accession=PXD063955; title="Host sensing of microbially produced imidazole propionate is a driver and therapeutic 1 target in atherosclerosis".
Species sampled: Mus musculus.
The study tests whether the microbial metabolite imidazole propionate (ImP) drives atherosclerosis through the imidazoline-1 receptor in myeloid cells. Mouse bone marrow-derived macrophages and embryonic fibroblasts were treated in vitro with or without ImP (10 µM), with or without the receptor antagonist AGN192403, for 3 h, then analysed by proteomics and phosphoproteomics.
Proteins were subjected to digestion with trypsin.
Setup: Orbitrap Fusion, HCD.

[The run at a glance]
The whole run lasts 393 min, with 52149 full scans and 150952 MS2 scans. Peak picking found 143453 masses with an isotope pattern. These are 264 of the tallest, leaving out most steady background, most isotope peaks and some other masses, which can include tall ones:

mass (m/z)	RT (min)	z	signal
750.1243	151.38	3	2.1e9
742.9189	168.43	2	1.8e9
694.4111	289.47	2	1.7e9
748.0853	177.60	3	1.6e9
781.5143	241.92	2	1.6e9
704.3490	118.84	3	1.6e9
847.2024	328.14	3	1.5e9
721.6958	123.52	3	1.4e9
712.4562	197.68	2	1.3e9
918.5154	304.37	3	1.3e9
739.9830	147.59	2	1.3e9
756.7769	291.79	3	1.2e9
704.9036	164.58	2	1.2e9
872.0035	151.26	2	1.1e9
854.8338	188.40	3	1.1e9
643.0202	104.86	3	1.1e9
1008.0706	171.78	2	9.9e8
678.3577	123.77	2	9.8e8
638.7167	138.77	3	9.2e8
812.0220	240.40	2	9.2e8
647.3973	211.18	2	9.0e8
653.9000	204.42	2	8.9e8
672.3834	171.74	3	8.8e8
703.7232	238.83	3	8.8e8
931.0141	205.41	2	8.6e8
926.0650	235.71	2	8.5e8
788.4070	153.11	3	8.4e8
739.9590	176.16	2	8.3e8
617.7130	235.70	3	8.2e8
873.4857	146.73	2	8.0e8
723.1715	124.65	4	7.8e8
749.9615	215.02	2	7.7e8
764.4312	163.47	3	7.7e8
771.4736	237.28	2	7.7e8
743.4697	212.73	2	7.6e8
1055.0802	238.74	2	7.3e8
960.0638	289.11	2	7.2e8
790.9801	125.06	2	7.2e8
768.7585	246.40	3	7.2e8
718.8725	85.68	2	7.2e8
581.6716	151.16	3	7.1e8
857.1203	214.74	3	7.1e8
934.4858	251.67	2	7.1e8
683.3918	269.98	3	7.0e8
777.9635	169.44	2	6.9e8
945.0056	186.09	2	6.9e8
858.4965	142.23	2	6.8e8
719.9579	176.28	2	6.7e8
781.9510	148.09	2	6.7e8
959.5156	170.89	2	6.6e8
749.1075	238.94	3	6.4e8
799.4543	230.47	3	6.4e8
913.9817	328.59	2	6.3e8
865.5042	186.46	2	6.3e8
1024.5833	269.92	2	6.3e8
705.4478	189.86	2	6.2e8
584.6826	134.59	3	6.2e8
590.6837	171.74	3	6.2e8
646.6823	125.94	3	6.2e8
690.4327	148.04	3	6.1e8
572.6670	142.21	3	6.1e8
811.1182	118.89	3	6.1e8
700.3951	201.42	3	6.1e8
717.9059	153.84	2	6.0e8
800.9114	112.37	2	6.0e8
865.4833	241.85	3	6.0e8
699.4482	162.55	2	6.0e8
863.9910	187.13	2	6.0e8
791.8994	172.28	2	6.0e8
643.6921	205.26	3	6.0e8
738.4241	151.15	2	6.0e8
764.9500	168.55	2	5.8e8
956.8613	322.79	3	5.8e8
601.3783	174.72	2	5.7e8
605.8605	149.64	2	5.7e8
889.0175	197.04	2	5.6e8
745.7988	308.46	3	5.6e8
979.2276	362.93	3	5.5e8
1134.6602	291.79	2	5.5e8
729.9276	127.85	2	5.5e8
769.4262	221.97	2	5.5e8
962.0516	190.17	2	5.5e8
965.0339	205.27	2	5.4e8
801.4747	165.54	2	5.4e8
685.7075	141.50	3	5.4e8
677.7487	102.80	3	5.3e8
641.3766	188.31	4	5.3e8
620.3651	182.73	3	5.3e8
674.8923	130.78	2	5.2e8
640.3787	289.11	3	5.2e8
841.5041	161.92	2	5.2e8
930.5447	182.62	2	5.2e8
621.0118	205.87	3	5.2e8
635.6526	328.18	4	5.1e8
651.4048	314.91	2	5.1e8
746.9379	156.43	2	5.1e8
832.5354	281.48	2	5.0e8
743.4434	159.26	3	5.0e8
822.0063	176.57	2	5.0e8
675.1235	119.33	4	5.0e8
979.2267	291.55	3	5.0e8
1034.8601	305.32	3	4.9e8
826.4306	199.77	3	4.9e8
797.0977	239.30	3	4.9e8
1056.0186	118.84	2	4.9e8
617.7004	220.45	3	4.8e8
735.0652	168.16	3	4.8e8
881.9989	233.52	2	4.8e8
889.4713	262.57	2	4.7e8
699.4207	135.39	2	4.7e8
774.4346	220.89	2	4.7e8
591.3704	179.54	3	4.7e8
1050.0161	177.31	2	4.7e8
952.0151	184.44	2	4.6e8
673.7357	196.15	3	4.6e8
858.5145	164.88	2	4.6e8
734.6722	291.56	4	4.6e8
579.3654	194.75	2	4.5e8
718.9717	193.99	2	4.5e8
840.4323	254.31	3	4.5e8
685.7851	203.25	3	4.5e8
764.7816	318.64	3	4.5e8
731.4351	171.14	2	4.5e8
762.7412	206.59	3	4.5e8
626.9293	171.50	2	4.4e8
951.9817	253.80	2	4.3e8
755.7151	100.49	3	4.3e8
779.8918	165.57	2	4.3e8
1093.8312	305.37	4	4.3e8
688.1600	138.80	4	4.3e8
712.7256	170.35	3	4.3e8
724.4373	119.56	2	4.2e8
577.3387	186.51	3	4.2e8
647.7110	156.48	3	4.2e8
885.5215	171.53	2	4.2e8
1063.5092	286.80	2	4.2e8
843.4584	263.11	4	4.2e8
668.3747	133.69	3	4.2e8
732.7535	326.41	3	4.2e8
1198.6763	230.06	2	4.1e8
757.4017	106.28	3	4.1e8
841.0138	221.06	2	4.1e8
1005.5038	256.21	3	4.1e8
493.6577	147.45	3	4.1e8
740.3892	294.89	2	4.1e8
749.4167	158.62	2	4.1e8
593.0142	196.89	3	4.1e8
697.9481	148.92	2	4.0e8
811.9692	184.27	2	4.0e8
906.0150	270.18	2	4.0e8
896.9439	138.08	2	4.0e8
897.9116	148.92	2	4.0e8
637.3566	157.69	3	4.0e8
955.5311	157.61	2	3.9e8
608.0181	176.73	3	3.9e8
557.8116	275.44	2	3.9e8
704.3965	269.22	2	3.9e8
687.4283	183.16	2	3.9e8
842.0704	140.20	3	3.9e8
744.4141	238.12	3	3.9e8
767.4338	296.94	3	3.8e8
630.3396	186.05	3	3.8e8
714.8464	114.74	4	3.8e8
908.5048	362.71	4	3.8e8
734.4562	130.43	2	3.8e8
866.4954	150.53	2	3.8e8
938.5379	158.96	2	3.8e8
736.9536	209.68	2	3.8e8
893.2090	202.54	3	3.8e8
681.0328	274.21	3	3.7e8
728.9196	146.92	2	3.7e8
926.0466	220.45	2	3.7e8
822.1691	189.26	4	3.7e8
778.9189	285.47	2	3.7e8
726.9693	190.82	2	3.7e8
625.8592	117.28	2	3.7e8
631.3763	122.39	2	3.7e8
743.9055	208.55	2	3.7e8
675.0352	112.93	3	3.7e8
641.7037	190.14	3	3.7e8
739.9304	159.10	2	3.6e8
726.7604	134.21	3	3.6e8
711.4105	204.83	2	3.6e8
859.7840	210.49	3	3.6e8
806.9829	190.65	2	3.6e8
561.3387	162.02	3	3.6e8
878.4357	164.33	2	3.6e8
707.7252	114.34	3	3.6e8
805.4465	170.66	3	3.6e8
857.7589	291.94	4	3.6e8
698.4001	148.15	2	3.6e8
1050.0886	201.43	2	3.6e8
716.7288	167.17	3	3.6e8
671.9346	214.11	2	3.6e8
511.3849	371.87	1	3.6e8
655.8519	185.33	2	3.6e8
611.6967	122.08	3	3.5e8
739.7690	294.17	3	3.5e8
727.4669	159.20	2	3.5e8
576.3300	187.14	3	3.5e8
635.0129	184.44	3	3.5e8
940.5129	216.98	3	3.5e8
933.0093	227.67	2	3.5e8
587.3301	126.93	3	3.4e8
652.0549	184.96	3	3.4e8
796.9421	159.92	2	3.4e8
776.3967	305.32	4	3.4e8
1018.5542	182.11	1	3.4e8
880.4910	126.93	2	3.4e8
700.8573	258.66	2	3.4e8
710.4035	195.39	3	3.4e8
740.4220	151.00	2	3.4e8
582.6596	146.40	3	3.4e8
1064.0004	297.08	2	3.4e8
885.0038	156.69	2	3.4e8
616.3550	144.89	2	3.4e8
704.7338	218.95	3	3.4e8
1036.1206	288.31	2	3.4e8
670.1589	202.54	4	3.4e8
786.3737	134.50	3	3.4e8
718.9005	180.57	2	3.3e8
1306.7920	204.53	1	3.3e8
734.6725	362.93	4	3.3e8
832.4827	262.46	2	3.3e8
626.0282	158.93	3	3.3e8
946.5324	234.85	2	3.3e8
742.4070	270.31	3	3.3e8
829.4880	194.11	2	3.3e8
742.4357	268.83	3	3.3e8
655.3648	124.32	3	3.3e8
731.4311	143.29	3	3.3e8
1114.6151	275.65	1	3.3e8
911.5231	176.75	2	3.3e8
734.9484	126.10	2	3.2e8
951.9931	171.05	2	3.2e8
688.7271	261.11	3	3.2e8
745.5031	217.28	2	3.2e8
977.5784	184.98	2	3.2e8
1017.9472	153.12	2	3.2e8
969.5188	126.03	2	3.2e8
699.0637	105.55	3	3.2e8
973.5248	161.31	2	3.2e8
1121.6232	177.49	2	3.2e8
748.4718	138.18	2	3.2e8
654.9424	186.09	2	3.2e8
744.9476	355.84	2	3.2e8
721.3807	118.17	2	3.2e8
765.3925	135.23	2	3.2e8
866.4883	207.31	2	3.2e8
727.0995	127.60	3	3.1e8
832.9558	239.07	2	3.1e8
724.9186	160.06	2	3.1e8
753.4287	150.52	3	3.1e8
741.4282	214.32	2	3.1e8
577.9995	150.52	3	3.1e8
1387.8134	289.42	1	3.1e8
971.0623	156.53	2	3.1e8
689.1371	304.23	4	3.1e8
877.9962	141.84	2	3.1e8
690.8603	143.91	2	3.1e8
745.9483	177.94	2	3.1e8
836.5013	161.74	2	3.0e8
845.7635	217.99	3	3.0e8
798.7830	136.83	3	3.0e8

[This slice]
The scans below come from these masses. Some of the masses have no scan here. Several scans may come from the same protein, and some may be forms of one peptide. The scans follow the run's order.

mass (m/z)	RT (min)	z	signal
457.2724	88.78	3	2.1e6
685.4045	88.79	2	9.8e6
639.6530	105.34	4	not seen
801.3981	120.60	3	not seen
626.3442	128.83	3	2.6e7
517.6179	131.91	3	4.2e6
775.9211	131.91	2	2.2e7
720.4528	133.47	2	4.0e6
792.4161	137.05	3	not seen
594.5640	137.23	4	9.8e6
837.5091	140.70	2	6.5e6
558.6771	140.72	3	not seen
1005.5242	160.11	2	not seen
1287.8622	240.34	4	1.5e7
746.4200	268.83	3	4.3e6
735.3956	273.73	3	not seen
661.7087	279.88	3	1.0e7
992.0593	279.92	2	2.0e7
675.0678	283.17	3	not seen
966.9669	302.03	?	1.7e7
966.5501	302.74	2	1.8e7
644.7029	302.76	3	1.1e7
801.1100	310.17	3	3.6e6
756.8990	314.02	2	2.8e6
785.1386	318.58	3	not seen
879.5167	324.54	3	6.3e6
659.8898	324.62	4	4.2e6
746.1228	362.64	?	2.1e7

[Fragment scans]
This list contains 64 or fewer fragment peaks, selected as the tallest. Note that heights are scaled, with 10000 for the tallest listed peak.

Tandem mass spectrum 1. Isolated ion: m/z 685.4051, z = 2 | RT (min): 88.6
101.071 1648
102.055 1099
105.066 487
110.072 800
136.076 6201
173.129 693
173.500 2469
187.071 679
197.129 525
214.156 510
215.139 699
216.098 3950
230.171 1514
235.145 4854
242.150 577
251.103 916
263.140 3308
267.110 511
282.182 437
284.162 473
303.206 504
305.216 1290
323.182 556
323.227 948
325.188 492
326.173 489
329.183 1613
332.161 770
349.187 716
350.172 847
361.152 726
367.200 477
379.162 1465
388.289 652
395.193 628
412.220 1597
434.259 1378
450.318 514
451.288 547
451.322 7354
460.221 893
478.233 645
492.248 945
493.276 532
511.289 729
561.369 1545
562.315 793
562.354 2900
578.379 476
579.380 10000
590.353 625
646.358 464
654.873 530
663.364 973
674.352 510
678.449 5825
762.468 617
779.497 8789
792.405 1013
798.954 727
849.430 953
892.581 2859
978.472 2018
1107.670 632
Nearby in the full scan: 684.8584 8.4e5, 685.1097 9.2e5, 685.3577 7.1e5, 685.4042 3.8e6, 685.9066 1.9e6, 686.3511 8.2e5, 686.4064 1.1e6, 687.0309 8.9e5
Assignment: VYSQLTVQK[TMTpro]
Probability: 0.99
From: Epidermal growth factor receptor kinase substrate 8-like protein 2 (Eps8l2, Q99K30)
Labelled peaks: [(579.380, "y2"), (779.497, "y4"), (451.322, "y1"), (136.076, "imm. Y"), (678.449, "y3"), (235.145, "a2"), (216.098, "internal SQ"), (263.140, "b2"), (562.354, "y2-NH3"), (892.581, "y5"), (101.071, "imm. Q"), (329.183, "internal SQL"), (561.369, "y2-H2O"), (379.162, "internal YSQ"), (305.216, "tag ion"), (492.248, "internal YSQL"), (251.103, "internal YS"), (460.221, "b4-H2O"), (350.172, "b3"), (332.161, "b3-H2O"), (361.152, "internal YSQ-H2O"), (215.139, "internal LT"), (478.233, "b4"), (1107.670, "y7"), (762.468, "y4-NH3"), (242.150, "internal QL"), (197.129, "internal LT-H2O"), (214.156, "internal QL-CO"), (674.352, "b6-H2O")]

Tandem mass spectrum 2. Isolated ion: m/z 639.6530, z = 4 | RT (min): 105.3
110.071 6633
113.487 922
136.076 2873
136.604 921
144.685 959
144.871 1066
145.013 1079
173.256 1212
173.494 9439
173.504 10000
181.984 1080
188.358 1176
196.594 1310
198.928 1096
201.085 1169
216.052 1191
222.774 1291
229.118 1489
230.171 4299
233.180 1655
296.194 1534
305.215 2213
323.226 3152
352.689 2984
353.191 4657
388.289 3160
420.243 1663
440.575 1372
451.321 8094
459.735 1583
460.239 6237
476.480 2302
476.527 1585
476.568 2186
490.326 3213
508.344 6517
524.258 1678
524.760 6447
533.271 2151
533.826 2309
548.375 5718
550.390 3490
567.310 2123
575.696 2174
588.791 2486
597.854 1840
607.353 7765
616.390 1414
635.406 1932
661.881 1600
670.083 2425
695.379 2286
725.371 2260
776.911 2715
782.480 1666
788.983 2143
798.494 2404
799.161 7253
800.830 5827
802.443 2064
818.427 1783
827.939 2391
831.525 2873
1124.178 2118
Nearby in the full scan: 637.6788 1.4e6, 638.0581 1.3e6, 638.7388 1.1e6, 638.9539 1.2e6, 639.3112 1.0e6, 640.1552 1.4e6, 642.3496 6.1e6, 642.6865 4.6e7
Assignment: [TMTpro]-EIK[TMTpro]PSEK[TMTpro]PVSPK[TMTpro]
Probability: 0.90
From: Rho guanine nucleotide exchange factor 7 (Arhgef7, Q9ES28)
Labelled peaks: [(451.321, "y1"), (548.375, "y2"), (490.326, "b3^2+"), (831.525, "y5"), (670.083, "b10^3+"), (305.215, "tag ion"), (575.696, "b7^3+"), (788.983, "y9^2+"), (635.406, "y3")]

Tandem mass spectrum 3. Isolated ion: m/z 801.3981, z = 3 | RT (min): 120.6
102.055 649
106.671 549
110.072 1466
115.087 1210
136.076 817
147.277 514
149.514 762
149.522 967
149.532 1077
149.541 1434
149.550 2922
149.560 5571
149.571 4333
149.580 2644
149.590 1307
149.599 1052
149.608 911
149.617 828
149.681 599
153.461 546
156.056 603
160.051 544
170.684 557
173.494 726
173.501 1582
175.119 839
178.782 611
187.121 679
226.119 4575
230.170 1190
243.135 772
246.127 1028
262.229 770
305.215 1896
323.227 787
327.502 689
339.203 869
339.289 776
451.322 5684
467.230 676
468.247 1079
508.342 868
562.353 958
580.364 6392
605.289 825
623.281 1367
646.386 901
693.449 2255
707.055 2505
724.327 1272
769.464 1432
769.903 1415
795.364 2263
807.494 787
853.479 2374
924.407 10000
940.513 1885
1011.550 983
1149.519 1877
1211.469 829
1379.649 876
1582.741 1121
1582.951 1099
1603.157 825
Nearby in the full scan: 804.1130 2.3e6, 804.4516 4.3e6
Assignment: HGGLEETAEPQLEASC[Carbamidomethyl]LEK[TMTpro]
Probability: 0.99
From: Nucleolar pre-ribosomal-associated protein 1 (Urb1, Q571H0)
Labelled peaks: [(924.407, "b9"), (580.364, "y2"), (451.322, "y1"), (853.479, "y4"), (795.364, "b8"), (693.449, "y3"), (305.215, "tag ion"), (940.513, "y5"), (1149.519, "b11"), (110.072, "imm. H"), (623.281, "b6"), (724.327, "b7"), (468.247, "internal EPQL"), (1011.550, "y6"), (562.353, "y2-H2O"), (339.203, "internal PQL"), (102.055, "imm. E")]

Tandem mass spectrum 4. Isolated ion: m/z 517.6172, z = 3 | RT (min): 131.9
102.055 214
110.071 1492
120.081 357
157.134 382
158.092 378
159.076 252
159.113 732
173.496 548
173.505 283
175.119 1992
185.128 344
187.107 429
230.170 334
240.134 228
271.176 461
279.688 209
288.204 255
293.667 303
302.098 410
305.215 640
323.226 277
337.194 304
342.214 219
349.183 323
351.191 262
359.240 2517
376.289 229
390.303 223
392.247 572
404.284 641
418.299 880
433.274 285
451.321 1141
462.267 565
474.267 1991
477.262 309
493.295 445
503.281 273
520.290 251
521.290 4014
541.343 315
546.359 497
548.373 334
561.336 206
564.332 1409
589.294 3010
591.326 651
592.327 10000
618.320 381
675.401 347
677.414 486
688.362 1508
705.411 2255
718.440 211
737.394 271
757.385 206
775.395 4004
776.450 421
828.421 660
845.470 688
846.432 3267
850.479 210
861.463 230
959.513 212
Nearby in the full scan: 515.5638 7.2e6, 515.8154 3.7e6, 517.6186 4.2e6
Assignment: [TMTpro]-SEAIASVDDAIR
Probability: 0.99
From: Epidermal growth factor receptor kinase substrate 8-like protein 2 (Eps8l2, Q99K30)
Labelled peaks: [(592.327, "b3"), (521.290, "b2"), (775.395, "y7"), (846.432, "y8"), (589.294, "y5"), (359.240, "y3"), (705.411, "b4"), (175.119, "y1"), (474.267, "y4"), (688.362, "y6"), (564.332, "a3"), (159.113, "internal SV-CO"), (845.470, "b6-H2O"), (828.421, "y8-H2O"), (305.215, "tag ion"), (392.247, "b1"), (677.414, "a4"), (271.176, "y2-NH3"), (493.295, "a2"), (187.107, "internal SV"), (776.450, "b5"), (302.098, "internal DDA"), (157.134, "internal AI-CO"), (158.092, "y1-NH3"), (185.128, "internal AI"), (503.281, "b2-H2O"), (288.204, "y2"), (159.076, "internal AS"), (342.214, "y3-NH3"), (102.055, "imm. E"), (959.513, "y9"), (757.385, "y7-H2O")]

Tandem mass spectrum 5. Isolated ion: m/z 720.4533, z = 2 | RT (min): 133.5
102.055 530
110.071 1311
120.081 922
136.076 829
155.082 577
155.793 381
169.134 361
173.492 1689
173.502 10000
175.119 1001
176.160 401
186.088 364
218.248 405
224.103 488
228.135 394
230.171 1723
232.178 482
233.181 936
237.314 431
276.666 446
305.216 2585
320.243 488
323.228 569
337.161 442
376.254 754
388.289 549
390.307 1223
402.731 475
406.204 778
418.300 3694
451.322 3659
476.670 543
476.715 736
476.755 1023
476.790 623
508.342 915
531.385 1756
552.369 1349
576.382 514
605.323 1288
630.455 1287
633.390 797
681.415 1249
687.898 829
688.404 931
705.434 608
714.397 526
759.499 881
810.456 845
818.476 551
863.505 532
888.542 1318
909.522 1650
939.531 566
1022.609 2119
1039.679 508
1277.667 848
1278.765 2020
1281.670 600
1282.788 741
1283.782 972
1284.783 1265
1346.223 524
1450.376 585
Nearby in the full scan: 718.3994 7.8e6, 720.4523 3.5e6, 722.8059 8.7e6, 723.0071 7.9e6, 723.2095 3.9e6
Assignment: [TMTpro]-IIVEETK[TMTpro]
Probability: 0.99
From: Rho guanine nucleotide exchange factor 7 (Arhgef7, Q9ES28)
Labelled peaks: [(418.300, "b1"), (451.322, "y1"), (305.216, "tag ion"), (1022.609, "y6"), (531.385, "b2"), (909.522, "y5"), (552.369, "y2"), (888.542, "b5"), (630.455, "b3"), (681.415, "y3"), (390.307, "a1"), (759.499, "b4"), (810.456, "y4"), (102.055, "imm. E")]

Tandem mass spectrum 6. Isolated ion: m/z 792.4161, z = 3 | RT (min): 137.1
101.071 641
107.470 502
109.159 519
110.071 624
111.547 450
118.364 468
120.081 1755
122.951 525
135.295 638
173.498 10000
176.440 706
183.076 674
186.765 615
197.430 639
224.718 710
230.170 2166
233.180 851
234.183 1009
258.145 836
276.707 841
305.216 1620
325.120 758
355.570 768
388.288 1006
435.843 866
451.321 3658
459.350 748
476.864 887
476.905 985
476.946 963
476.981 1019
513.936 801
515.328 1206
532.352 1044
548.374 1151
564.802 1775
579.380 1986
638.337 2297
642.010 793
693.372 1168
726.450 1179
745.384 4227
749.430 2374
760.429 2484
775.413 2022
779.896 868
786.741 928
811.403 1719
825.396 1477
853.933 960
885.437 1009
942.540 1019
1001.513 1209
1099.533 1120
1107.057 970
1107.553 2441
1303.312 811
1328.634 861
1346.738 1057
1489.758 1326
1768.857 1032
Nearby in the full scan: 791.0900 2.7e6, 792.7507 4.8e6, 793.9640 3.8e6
Assignment: [TMTpro]-ARPPSEGEFVDC[Carbamidomethyl]FQK[TMTpro]
Probability: 0.99
From: Epidermal growth factor receptor kinase substrate 8-like protein 2 (Eps8l2, Q99K30)
Labelled peaks: [(745.384, "b11^2+"), (451.321, "y1"), (638.337, "b9^2+"), (579.380, "y2"), (564.802, "b8^2+"), (120.081, "imm. F"), (305.216, "tag ion"), (825.396, "b12^2+"), (1489.758, "b11"), (1001.513, "y5"), (515.328, "b2-NH3"), (726.450, "b4"), (532.352, "b2"), (942.540, "b6"), (786.741, "prec-NH3^3+"), (101.071, "imm. Q")]

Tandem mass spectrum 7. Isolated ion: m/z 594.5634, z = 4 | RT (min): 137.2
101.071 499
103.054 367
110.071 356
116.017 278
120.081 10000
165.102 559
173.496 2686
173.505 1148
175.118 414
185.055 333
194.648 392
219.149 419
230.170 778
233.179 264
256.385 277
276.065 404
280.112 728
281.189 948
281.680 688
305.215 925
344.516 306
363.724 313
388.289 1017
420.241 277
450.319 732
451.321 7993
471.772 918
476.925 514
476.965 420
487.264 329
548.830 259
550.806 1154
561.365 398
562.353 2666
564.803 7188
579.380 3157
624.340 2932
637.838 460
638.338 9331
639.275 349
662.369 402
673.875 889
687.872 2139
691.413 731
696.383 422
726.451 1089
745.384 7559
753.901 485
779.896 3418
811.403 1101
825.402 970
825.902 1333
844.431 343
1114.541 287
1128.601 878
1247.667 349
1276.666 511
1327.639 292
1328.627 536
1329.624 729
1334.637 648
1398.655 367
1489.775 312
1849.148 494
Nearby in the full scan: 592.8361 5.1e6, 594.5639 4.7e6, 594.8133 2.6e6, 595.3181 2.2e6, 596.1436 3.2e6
Same neutral mass as scan 6, in a different charge state and at about the same time. The peaks in common include scan 6's b8^2+, b9^2+, b11, b11^2+, b12^2+, y1 and y2.
Assignment: [TMTpro]-ARPPSEGEFVDC[Carbamidomethyl]FQK[TMTpro]
Probability: 0.99
From: Epidermal growth factor receptor kinase substrate 8-like protein 2 (Eps8l2, Q99K30)
Labelled peaks: [(120.081, "imm. F"), (638.338, "b9^2+"), (451.321, "y1"), (745.384, "b11^2+"), (564.803, "b8^2+"), (579.380, "y2"), (562.353, "y2-NH3"), (687.872, "b10^2+"), (825.902, "b12^2+ isotope"), (825.402, "b12^2+"), (305.215, "tag ion"), (471.772, "b6^2+"), (1128.601, "b8"), (281.680, "y2-NH3^2+"), (101.071, "imm. Q"), (276.065, "internal DC[Carbamidomethyl]"), (561.365, "y2-H2O"), (363.724, "y3^2+"), (1489.775, "b11")]

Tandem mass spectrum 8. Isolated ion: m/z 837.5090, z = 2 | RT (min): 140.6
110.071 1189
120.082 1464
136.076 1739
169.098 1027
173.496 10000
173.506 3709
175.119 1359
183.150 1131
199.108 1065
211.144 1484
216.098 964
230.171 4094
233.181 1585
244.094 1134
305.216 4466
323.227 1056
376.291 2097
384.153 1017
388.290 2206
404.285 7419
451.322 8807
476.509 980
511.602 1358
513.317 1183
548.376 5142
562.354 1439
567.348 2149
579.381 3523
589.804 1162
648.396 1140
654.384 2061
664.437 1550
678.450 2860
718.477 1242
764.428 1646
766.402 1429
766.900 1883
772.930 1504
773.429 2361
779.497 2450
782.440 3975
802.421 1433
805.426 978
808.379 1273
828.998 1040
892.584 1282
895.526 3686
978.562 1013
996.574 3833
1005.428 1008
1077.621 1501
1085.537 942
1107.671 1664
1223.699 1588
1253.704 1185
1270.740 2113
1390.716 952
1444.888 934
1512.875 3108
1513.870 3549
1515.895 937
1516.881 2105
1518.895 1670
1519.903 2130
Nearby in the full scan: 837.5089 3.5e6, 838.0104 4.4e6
Compared with scan 1, the neutral mass is about 304.21 Da heavier. Recurring here: that scan's y1, y2, y3, y4, y5 and y7. Shifted by that mass: that scan's b2 to 567.348, b3 to 654.384, b4 to 782.440.
Assignment: [TMTpro]-VYSQLTVQK[TMTpro]
Probability: 0.99
From: Epidermal growth factor receptor kinase substrate 8-like protein 2 (Eps8l2, Q99K30)
Labelled peaks: [(451.322, "y1"), (404.285, "b1"), (305.216, "tag ion"), (782.440, "b4"), (996.574, "b6"), (895.526, "b5"), (579.381, "y2"), (678.450, "y3"), (779.497, "y4"), (567.348, "b2"), (1270.740, "y8"), (376.291, "a1"), (654.384, "b3"), (136.076, "imm. Y"), (1107.671, "y7"), (764.428, "b4-H2O"), (1223.699, "b8"), (562.354, "y2-NH3"), (892.584, "y5"), (1253.704, "y8-NH3"), (828.998, "prec-NH3^2+"), (978.562, "b6-H2O"), (216.098, "internal SQ")]

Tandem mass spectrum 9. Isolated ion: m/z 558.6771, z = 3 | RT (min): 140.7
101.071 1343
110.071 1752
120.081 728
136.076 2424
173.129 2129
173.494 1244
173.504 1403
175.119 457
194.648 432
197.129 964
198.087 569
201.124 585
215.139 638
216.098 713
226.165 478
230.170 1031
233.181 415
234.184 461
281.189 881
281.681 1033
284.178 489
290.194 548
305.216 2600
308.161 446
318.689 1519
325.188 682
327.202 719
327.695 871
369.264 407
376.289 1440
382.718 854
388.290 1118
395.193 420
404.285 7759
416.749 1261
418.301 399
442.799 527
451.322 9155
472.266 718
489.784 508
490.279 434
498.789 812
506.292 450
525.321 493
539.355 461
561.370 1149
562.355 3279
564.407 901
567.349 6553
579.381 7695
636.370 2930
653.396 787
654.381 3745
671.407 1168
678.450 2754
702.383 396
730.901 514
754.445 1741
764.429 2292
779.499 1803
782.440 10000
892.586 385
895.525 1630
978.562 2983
The same neutral mass as scan 8, in a different charge state and at about the same time. Recurring here: scan 8's b3, b4, b5, y1, y2, y3, y4 and y5.
Assignment: [TMTpro]-VYSQLTVQK[TMTpro]
Probability: 0.99
From: Epidermal growth factor receptor kinase substrate 8-like protein 2 (Eps8l2, Q99K30)
Labelled peaks: [(782.440, "b4"), (451.322, "y1"), (404.285, "b1"), (579.381, "y2"), (567.349, "b2"), (654.381, "b3"), (562.355, "y2-NH3"), (978.562, "b6-H2O"), (636.370, "b3-H2O"), (678.450, "y3"), (305.216, "tag ion"), (136.076, "imm. Y"), (764.429, "b4-H2O"), (173.129, "internal TV-CO"), (779.499, "y4"), (754.445, "a4"), (895.525, "b5"), (376.289, "a1"), (101.071, "imm. Q"), (561.370, "y2-H2O"), (281.681, "y2-NH3^2+"), (197.129, "internal LT-H2O"), (216.098, "internal SQ"), (215.139, "internal LT"), (201.124, "internal TV"), (198.087, "internal SQ-H2O"), (290.194, "y2^2+"), (226.165, "y1^2+"), (539.355, "a2"), (892.586, "y5")]

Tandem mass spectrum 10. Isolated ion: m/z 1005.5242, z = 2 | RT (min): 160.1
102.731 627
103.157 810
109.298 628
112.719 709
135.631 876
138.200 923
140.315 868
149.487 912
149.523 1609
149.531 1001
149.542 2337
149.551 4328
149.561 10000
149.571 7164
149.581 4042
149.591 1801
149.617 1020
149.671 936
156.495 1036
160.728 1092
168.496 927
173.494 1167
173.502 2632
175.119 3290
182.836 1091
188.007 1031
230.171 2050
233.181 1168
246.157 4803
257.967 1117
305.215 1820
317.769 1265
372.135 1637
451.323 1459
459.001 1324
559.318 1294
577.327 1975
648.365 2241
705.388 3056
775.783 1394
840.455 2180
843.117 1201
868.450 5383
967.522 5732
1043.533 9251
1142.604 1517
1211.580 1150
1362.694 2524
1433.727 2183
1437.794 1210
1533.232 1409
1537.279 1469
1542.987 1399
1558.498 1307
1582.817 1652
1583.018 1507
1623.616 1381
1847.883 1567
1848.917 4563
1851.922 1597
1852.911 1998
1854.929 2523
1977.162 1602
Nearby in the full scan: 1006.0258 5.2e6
Assignment: [TMTpro]-SGQAGYVPC[Carbamidomethyl]NILAEAR
Probability: 0.99
From: Epidermal growth factor receptor kinase substrate 8-like protein 2 (Eps8l2, Q99K30)
Labelled peaks: [(1043.533, "y9"), (967.522, "b7"), (868.450, "b6"), (246.157, "y2"), (175.119, "y1"), (705.388, "b5"), (1362.694, "y12"), (648.365, "b4"), (1433.727, "y13"), (840.455, "a6"), (577.327, "b3"), (305.215, "tag ion"), (372.135, "internal PC[Carbamidomethyl]N"), (1142.604, "y10"), (559.318, "y5")]

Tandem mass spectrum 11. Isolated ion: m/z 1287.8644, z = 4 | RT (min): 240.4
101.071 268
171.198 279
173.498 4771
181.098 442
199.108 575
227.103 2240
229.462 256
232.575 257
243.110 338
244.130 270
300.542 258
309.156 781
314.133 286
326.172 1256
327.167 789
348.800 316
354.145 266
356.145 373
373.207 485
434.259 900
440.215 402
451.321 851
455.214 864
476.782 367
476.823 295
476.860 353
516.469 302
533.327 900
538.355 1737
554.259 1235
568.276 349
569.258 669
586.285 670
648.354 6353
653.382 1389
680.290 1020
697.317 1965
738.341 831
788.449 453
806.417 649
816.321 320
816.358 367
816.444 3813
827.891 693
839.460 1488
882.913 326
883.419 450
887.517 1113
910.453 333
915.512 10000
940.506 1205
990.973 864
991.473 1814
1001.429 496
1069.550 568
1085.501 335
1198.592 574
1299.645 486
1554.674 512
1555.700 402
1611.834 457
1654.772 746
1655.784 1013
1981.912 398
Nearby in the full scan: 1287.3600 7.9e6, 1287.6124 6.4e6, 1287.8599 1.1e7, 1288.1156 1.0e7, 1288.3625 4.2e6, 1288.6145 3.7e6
Assignment: no peptide assigned

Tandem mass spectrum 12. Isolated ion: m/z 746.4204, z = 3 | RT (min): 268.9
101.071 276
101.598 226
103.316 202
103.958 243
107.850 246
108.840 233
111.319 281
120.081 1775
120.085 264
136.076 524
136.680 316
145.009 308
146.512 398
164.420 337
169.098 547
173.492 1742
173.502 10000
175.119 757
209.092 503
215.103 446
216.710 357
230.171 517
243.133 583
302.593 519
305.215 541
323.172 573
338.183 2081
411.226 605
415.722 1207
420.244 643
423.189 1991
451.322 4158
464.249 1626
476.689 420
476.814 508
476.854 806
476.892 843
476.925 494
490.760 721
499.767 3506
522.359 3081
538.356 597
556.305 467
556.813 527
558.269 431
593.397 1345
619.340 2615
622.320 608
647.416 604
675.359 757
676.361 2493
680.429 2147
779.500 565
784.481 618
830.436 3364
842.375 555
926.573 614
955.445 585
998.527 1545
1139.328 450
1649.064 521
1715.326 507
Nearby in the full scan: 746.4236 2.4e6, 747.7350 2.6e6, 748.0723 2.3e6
Assignment: [TMTpro]-DAQGPGPALEAFVSAAK[TMTpro]
Probability: 0.99
From: Nucleolar pre-ribosomal-associated protein 1 (Urb1, Q571H0)
Labelled peaks: [(451.322, "y1"), (830.436, "b6"), (522.359, "y2"), (619.340, "b3"), (676.361, "b4"), (680.429, "y4"), (120.081, "imm. F"), (998.527, "b8"), (593.397, "y3"), (420.244, "b1"), (926.573, "y6"), (411.226, "internal PALE"), (323.172, "internal PGPA"), (779.500, "y5"), (305.215, "tag ion"), (101.071, "imm. Q")]

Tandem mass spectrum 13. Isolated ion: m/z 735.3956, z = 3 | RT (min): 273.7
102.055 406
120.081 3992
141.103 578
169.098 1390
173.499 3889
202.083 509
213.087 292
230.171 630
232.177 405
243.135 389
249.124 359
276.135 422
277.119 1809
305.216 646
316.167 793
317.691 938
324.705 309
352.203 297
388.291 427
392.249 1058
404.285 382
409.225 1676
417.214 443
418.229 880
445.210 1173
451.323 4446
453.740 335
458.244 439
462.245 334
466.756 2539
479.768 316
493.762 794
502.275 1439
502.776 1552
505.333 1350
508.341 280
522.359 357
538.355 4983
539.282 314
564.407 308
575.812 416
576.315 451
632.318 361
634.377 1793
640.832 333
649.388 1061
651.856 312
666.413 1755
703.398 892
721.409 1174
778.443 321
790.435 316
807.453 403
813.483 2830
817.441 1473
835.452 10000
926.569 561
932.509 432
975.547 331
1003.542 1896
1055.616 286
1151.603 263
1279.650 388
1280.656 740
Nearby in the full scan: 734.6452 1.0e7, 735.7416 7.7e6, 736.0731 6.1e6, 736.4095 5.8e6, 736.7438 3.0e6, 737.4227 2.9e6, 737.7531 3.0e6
Assignment: [TMTpro]-VTSSGTSTTHRSC[Carbamidomethyl]SK[TMTpro]
Probability: 0.60
From: Fibrinogen alpha chain (Fga, E9PV24), if the peptide is right
Labelled peaks: [(538.355, "y2"), (451.323, "y1"), (505.333, "b2"), (305.216, "tag ion"), (404.285, "b1"), (640.832, "y8^2+")]
Apparently also in the isolation window: [TMTpro]-SLESNPAFEIFQSK[TMTpro], 3+, precursor 735.74. Ions: b3 634.377, y3 666.413, b4 721.409, y4 813.483, b5 835.452, y5 926.569, b6 932.509, b7 1003.542, y6 1055.616, b9 1279.650

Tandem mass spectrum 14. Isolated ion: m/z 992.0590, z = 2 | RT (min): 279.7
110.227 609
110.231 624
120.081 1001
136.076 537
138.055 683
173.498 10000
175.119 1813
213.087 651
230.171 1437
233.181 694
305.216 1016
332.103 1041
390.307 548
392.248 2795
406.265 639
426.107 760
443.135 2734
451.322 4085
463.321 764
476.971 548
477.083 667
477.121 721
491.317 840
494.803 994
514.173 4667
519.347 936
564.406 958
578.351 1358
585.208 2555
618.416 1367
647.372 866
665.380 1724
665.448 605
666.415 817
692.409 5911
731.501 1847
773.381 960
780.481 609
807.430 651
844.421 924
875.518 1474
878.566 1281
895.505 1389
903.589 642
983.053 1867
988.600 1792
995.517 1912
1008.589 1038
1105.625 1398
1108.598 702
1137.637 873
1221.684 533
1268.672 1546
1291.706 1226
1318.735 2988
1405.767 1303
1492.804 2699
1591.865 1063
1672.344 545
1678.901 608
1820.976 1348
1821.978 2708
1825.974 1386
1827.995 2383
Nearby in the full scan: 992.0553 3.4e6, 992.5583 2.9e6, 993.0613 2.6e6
Assignment: [TMTpro]-SVSSPLLSTDAVSFLR
Probability: 0.99
From: Epidermal growth factor receptor kinase substrate 8-like protein 2 (Eps8l2, Q99K30)
Labelled peaks: [(692.409, "y6"), (1318.735, "y12"), (392.248, "b1"), (1492.804, "y14"), (995.517, "y9"), (983.053, "prec-H2O^2+"), (175.119, "y1"), (988.600, "b7"), (665.380, "b4"), (875.518, "b6"), (578.351, "b3"), (1405.767, "y13"), (1291.706, "b10"), (1591.865, "y15"), (305.216, "tag ion"), (120.081, "imm. F"), (647.372, "b4-H2O"), (491.317, "b2"), (463.321, "a2"), (1108.598, "y10"), (807.430, "y7"), (1221.684, "y11")]

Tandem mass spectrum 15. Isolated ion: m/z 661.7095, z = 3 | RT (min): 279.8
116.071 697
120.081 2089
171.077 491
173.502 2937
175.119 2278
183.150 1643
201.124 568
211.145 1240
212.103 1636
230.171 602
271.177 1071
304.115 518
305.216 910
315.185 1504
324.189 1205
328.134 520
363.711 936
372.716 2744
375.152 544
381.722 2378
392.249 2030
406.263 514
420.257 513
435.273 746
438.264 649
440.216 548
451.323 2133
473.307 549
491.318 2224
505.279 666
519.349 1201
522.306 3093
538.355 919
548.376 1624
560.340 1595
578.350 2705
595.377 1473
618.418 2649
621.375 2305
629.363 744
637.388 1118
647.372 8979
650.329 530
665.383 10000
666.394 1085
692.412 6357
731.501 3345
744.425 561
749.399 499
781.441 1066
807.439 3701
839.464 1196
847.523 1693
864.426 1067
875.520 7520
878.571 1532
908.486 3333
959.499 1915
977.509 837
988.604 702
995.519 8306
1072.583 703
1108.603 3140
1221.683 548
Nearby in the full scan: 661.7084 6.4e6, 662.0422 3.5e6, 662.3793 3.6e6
Same neutral mass as scan 14, in a different charge state and at about the same time. The peaks in common include scan 14's b6, b7, y1, y6, y7, y9, y10 and y11.
Assignment: [TMTpro]-SVSSPLLSTDAVSFLR
Probability: 0.99
From: Epidermal growth factor receptor kinase substrate 8-like protein 2 (Eps8l2, Q99K30)
Labelled peaks: [(665.383, "b4"), (647.372, "b4-H2O"), (995.519, "y9"), (875.520, "b6"), (692.412, "y6"), (807.439, "y7"), (908.486, "y8"), (1108.603, "y10"), (522.306, "y4"), (578.350, "b3"), (621.375, "y5"), (175.119, "y1"), (491.318, "b2"), (120.081, "imm. F"), (392.249, "b1"), (847.523, "a6"), (183.150, "internal PL-CO"), (560.340, "b3-H2O"), (211.145, "internal PL"), (637.388, "a4"), (271.177, "y2-NH3"), (305.216, "tag ion"), (977.509, "y9-H2O"), (435.273, "y3"), (988.604, "b7"), (505.279, "y4-NH3"), (201.124, "internal LS"), (744.425, "b5-H2O"), (473.307, "b2-H2O"), (1221.683, "y11"), (375.152, "internal STDA"), (304.115, "internal STD")]

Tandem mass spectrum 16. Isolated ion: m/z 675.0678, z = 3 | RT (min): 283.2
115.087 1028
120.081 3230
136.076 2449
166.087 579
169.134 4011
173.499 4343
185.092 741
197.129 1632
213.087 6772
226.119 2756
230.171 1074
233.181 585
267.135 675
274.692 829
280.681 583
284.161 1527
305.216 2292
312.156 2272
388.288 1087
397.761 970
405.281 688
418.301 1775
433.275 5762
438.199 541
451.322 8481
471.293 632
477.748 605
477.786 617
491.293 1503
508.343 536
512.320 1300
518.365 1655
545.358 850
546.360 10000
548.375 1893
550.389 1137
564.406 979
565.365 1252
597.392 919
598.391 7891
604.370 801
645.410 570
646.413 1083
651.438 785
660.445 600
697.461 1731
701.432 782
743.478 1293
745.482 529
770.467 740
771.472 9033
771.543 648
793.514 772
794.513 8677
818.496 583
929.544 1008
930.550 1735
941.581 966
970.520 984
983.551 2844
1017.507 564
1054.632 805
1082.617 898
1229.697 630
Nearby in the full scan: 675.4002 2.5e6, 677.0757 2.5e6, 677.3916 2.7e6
Assignment: [TMTpro]-QLPQPDVFPVFK[TMTpro]
Probability: 0.99
From: Protein AATF (Aatf, Q9JKX4)
Labelled peaks: [(546.360, "b2"), (771.472, "b4"), (794.513, "y4"), (451.322, "y1"), (598.391, "y2"), (213.087, "internal PD"), (433.275, "b1"), (169.134, "internal PV-CO"), (120.081, "imm. F"), (983.551, "b6"), (226.119, "internal PQ"), (305.216, "tag ion"), (312.156, "internal PDV"), (697.461, "y3"), (518.365, "a2"), (197.129, "internal PV"), (512.320, "y6-NH3^2+"), (743.478, "a4"), (397.761, "y4^2+"), (941.581, "y5"), (1082.617, "b7"), (1054.632, "a7"), (185.092, "internal PD-CO"), (405.281, "a1"), (471.293, "y5^2+"), (1229.697, "b8"), (438.199, "internal PQPD")]

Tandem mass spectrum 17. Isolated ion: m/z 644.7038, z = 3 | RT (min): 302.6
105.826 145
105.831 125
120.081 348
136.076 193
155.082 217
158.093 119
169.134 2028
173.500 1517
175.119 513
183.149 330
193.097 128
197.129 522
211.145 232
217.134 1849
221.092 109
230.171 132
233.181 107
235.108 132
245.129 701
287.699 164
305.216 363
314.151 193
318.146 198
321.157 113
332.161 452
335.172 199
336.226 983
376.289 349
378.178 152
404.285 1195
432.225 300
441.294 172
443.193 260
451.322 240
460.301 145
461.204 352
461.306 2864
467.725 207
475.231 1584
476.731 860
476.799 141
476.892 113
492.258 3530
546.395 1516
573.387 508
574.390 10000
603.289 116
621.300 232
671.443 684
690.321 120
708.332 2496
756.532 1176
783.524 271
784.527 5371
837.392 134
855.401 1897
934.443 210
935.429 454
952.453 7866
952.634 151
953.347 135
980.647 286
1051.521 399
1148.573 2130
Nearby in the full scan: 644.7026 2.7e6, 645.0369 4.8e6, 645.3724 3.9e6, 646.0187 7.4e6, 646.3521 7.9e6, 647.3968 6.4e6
Assignment: [TMTpro]-VGLPLPVPFSEPGYR
Probability: 0.99
From: Epidermal growth factor receptor kinase substrate 8-like protein 2 (Eps8l2, Q99K30)
Labelled peaks: [(574.390, "b3"), (952.453, "y8"), (784.527, "b5"), (492.258, "y4"), (461.306, "b2"), (708.332, "y6"), (1148.573, "y10"), (169.134, "internal PV-CO"), (855.401, "y7"), (217.134, "internal PF-CO"), (475.231, "y4-NH3"), (546.395, "a3"), (404.285, "b1"), (756.532, "a5"), (476.731, "y8^2+"), (245.129, "internal PF"), (671.443, "b4"), (197.129, "internal PV"), (175.119, "y1"), (935.429, "y8-NH3"), (332.161, "internal PFS"), (1051.521, "y9"), (305.216, "tag ion"), (461.204, "internal PFSE"), (376.289, "a1"), (120.081, "imm. F"), (183.149, "internal LP-CO"), (980.647, "b7"), (621.300, "y5"), (211.145, "internal LP"), (155.082, "internal PG"), (934.443, "y8-H2O"), (467.725, "y8-H2O^2+"), (318.146, "internal PGY"), (314.151, "internal PFS-H2O"), (136.076, "imm. Y"), (378.178, "y3-NH3"), (837.392, "y7-H2O"), (235.108, "internal FS"), (193.097, "internal GY-CO"), (690.321, "y6-H2O"), (158.093, "y1-NH3"), (603.289, "y5-H2O"), (321.157, "y2-NH3"), (221.092, "internal GY")]

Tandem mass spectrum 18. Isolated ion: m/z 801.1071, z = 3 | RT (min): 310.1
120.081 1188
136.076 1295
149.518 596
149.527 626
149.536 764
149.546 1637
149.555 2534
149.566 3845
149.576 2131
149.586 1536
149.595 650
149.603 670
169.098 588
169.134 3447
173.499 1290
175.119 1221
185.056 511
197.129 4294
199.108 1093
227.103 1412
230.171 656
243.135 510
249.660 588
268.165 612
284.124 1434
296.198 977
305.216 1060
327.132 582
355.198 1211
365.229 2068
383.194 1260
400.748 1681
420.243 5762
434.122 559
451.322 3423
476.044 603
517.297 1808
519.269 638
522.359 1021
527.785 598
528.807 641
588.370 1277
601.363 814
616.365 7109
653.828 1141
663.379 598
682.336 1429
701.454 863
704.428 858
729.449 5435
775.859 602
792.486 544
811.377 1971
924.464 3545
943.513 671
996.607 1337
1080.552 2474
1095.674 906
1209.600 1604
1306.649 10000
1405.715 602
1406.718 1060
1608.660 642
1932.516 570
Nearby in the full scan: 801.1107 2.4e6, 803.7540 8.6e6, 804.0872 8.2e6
Assignment: [TMTpro]-DPVLAPVVPEGVLEYC[Carbamidomethyl]LAR
Probability: 0.99
From: Nucleolar pre-ribosomal-associated protein 1 (Urb1, Q571H0)
Labelled peaks: [(1306.649, "y11"), (616.365, "b3"), (420.243, "b1"), (729.449, "b4"), (197.129, "internal PV"), (924.464, "y7"), (169.134, "internal PV-CO"), (1080.552, "y9"), (811.377, "y6"), (517.297, "b2"), (1209.600, "y10"), (284.124, "internal PEG"), (682.336, "y5"), (227.103, "internal PE"), (996.607, "b7"), (136.076, "imm. Y"), (588.370, "a3"), (383.194, "internal VPEG"), (175.119, "y1"), (653.828, "y11^2+"), (199.108, "internal PE-CO"), (305.216, "tag ion"), (296.198, "internal PVV"), (1095.674, "b8"), (701.454, "a4"), (519.269, "y4"), (268.165, "internal APV"), (1405.715, "y12"), (169.098, "internal AP"), (243.135, "internal LE")]

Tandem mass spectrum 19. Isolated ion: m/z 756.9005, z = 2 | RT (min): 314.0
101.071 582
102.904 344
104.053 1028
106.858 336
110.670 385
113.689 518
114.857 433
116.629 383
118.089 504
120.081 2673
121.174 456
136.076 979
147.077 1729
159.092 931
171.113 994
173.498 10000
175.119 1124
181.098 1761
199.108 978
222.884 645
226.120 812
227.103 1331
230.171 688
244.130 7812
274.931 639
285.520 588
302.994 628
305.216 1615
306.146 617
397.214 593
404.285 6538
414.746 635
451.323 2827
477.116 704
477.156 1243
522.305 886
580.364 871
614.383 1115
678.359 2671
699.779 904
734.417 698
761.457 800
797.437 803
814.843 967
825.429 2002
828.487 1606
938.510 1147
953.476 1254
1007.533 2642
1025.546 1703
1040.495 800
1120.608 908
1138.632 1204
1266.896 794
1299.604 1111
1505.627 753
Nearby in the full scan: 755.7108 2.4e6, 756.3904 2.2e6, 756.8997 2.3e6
Assignment: [TMTpro]-VGGC[Carbamidomethyl]FLSLMPQ
Probability: 0.99
From: Rho guanine nucleotide exchange factor 7 (Arhgef7, Q9ES28)
Labelled peaks: [(244.130, "y2"), (404.285, "b1"), (120.081, "imm. F"), (678.359, "b4"), (1007.533, "b7-H2O"), (825.429, "b5"), (147.077, "y1"), (1025.546, "b7"), (305.216, "tag ion"), (227.103, "y2-NH3"), (1138.632, "b8"), (938.510, "b6"), (104.053, "imm. M"), (226.120, "y2-H2O"), (797.437, "a5"), (101.071, "imm. Q")]

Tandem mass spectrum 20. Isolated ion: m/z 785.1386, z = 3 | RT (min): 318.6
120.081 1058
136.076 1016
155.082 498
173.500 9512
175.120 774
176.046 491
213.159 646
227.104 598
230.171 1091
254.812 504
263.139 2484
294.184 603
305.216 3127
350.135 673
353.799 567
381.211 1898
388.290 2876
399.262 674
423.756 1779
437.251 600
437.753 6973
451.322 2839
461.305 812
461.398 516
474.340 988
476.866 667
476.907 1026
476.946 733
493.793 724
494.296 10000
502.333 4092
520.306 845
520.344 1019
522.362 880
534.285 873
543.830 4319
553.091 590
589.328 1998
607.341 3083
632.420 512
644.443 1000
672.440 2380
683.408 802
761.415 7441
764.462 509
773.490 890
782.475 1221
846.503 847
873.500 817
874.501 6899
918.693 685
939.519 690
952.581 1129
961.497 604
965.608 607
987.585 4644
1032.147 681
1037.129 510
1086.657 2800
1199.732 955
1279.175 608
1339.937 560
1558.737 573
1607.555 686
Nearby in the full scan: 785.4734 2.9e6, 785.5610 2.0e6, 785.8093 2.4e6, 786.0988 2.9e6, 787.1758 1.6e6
Assignment: [TMTpro]-GASSPGILVLTTGLSK[TMTpro]PF
Probability: 0.99
From: Rho guanine nucleotide exchange factor 7 (Arhgef7, Q9ES28)
Labelled peaks: [(761.415, "b6"), (874.501, "b7"), (987.585, "b8"), (305.216, "tag ion"), (607.341, "b4"), (1086.657, "b9"), (263.139, "y2"), (589.328, "b4-H2O"), (782.475, "y4"), (952.581, "y6"), (120.081, "imm. F"), (1199.732, "b10"), (846.503, "a7"), (520.306, "b3"), (1037.129, "b16-H2O^2+"), (764.462, "y4-H2O")]

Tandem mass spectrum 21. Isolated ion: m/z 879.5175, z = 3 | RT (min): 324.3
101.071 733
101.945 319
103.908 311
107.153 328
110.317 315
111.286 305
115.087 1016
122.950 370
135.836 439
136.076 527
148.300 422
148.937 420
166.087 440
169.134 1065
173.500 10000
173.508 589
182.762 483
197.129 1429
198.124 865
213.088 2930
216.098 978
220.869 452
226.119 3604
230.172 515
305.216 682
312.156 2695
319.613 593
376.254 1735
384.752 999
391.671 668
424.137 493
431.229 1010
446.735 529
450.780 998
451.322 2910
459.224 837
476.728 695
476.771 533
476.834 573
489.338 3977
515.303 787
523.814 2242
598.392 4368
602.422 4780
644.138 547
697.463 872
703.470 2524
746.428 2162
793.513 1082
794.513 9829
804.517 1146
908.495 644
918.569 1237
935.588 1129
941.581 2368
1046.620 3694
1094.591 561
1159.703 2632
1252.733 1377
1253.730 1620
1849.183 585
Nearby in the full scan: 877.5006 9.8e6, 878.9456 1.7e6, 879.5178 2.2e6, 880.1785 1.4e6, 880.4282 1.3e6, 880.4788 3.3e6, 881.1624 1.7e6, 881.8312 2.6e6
Relative to scan 16, the neutral mass is about 613.35 Da heavier. Recurring here: that scan's y1, y2, y3, y4 and y5. Moved by the same mass: that scan's b1 to 1046.620 (b7 here), b2 to 1159.703 (b8 here).
Assignment: [TMTpro]-ALLTTNQLPQPDVFPVFK[TMTpro]
Probability: 0.99
From: Protein AATF (Aatf, Q9JKX4)
Labelled peaks: [(794.513, "y4"), (602.422, "b3"), (598.392, "y2"), (489.338, "b2"), (1046.620, "b7"), (226.119, "internal PQ"), (213.088, "internal PD"), (451.322, "y1"), (312.156, "internal PDV"), (1159.703, "b8"), (703.470, "b4"), (941.581, "y5"), (376.254, "b1"), (1253.730, "y8 isotope"), (197.129, "internal PV"), (1252.733, "y8"), (918.569, "b6"), (804.517, "b5"), (169.134, "internal PV-CO"), (216.098, "internal TN"), (697.463, "y3"), (198.124, "internal PQ-CO"), (459.224, "internal PDVF"), (101.071, "imm. Q"), (305.216, "tag ion")]

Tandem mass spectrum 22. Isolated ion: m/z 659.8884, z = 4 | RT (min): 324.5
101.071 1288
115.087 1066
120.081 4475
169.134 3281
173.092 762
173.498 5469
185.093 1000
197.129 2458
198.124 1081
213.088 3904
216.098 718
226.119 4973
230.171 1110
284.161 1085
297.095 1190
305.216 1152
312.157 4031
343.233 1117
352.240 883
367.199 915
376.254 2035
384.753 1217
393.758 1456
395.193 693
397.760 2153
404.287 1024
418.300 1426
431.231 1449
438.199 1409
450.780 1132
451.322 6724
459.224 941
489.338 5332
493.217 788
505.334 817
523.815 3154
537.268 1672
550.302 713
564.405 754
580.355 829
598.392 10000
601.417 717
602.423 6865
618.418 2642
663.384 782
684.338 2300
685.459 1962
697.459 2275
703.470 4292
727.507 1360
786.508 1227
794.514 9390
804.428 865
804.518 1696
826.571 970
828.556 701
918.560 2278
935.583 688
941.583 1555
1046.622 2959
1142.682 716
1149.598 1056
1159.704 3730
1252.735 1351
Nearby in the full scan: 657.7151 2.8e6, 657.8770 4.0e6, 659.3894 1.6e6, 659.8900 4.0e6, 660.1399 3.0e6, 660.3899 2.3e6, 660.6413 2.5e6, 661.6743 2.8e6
The same neutral mass as scan 21, in a different charge state and at about the same time. The peaks in common include scan 21's b7, b8, y1, y2, y3, y4, y5 and y8.
Assignment: [TMTpro]-ALLTTNQLPQPDVFPVFK[TMTpro]
Probability: 0.99
From: Protein AATF (Aatf, Q9JKX4)
Labelled peaks: [(598.392, "y2"), (794.514, "y4"), (602.423, "b3"), (451.322, "y1"), (489.338, "b2"), (226.119, "internal PQ"), (120.081, "imm. F"), (703.470, "b4"), (312.157, "internal PDV"), (213.088, "internal PD"), (1159.704, "b8"), (169.134, "internal PV-CO"), (1046.622, "b7"), (197.129, "internal PV"), (684.338, "internal PQPDVF"), (918.560, "b6"), (697.459, "y3"), (397.760, "y4^2+"), (376.254, "b1"), (685.459, "b4-H2O"), (804.518, "b5"), (537.268, "internal PQPDV"), (941.583, "y5"), (438.199, "internal PQPD"), (1252.735, "y8"), (101.071, "imm. Q"), (786.508, "b5-H2O"), (305.216, "tag ion"), (198.124, "internal PQ-CO"), (185.093, "internal PD-CO"), (459.224, "internal PDVF"), (216.098, "internal TN"), (1142.682, "b8-NH3")]

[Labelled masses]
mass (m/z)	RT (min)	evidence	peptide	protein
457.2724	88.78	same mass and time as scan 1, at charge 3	VYSQLTVQK[TMTpro]	Eps8l2
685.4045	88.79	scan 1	VYSQLTVQK[TMTpro]	Eps8l2
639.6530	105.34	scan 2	[TMTpro]-EIK[TMTpro]PSEK[TMTpro]PVSPK[TMTpro]	Arhgef7
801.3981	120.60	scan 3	HGGLEETAEPQLEASC[Carbamidomethyl]LEK[TMTpro]	Urb1
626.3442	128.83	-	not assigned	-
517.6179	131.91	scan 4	[TMTpro]-SEAIASVDDAIR	Eps8l2
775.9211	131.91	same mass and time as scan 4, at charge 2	[TMTpro]-SEAIASVDDAIR	Eps8l2
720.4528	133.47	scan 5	[TMTpro]-IIVEETK[TMTpro]	Arhgef7
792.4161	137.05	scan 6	[TMTpro]-ARPPSEGEFVDC[Carbamidomethyl]FQK[TMTpro]	Eps8l2
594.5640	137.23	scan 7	[TMTpro]-ARPPSEGEFVDC[Carbamidomethyl]FQK[TMTpro]	Eps8l2
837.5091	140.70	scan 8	[TMTpro]-VYSQLTVQK[TMTpro]	Eps8l2
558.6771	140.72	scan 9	[TMTpro]-VYSQLTVQK[TMTpro]	Eps8l2
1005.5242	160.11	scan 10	[TMTpro]-SGQAGYVPC[Carbamidomethyl]NILAEAR	Eps8l2
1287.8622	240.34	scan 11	not assigned	-
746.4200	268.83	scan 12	[TMTpro]-DAQGPGPALEAFVSAAK[TMTpro]	Urb1
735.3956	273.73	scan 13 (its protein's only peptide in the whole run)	[TMTpro]-VTSSGTSTTHRSC[Carbamidomethyl]SK[TMTpro] (uncertain)	Fga, if the peptide is right (rests on one peptide)
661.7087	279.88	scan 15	[TMTpro]-SVSSPLLSTDAVSFLR	Eps8l2
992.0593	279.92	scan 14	[TMTpro]-SVSSPLLSTDAVSFLR	Eps8l2
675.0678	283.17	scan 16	[TMTpro]-QLPQPDVFPVFK[TMTpro]	Aatf
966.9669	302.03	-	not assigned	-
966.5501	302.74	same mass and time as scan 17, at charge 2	[TMTpro]-VGLPLPVPFSEPGYR	Eps8l2
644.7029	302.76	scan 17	[TMTpro]-VGLPLPVPFSEPGYR	Eps8l2
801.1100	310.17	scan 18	[TMTpro]-DPVLAPVVPEGVLEYC[Carbamidomethyl]LAR	Urb1
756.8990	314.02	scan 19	[TMTpro]-VGGC[Carbamidomethyl]FLSLMPQ	Arhgef7
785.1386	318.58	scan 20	[TMTpro]-GASSPGILVLTTGLSK[TMTpro]PF	Arhgef7
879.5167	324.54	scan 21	[TMTpro]-ALLTTNQLPQPDVFPVFK[TMTpro]	Aatf
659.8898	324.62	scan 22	[TMTpro]-ALLTTNQLPQPDVFPVFK[TMTpro]	Aatf
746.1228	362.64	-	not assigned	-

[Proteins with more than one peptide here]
- Scans 1, 4, 6, 7, 8, 9, 10, 14, 15 and 17: 6 peptides of Epidermal growth factor receptor kinase substrate 8-like protein 2 (Eps8l2, Q99K30). These scans cover residues 65-76, 224-238, 309-323, 369-384, 538-553 and 680-688 of its 729 residues.
- Scans 2, 5, 19 and 20: 4 peptides of Rho guanine nucleotide exchange factor 7 (Arhgef7, Q9ES28). These scans cover residues 219-230, 325-335, 369-386 and 788-794 of its 862 residues.
- Scans 3, 12 and 18: 3 peptides of Nucleolar pre-ribosomal-associated protein 1 (Urb1, Q571H0). These scans cover residues 41-57, 1205-1223 and 2035-2053 of its 2274 residues.
- Scans 16, 21 and 22: 2 peptides of Protein AATF (Aatf, Q9JKX4). These scans cover residues 214-231 of its 526 residues.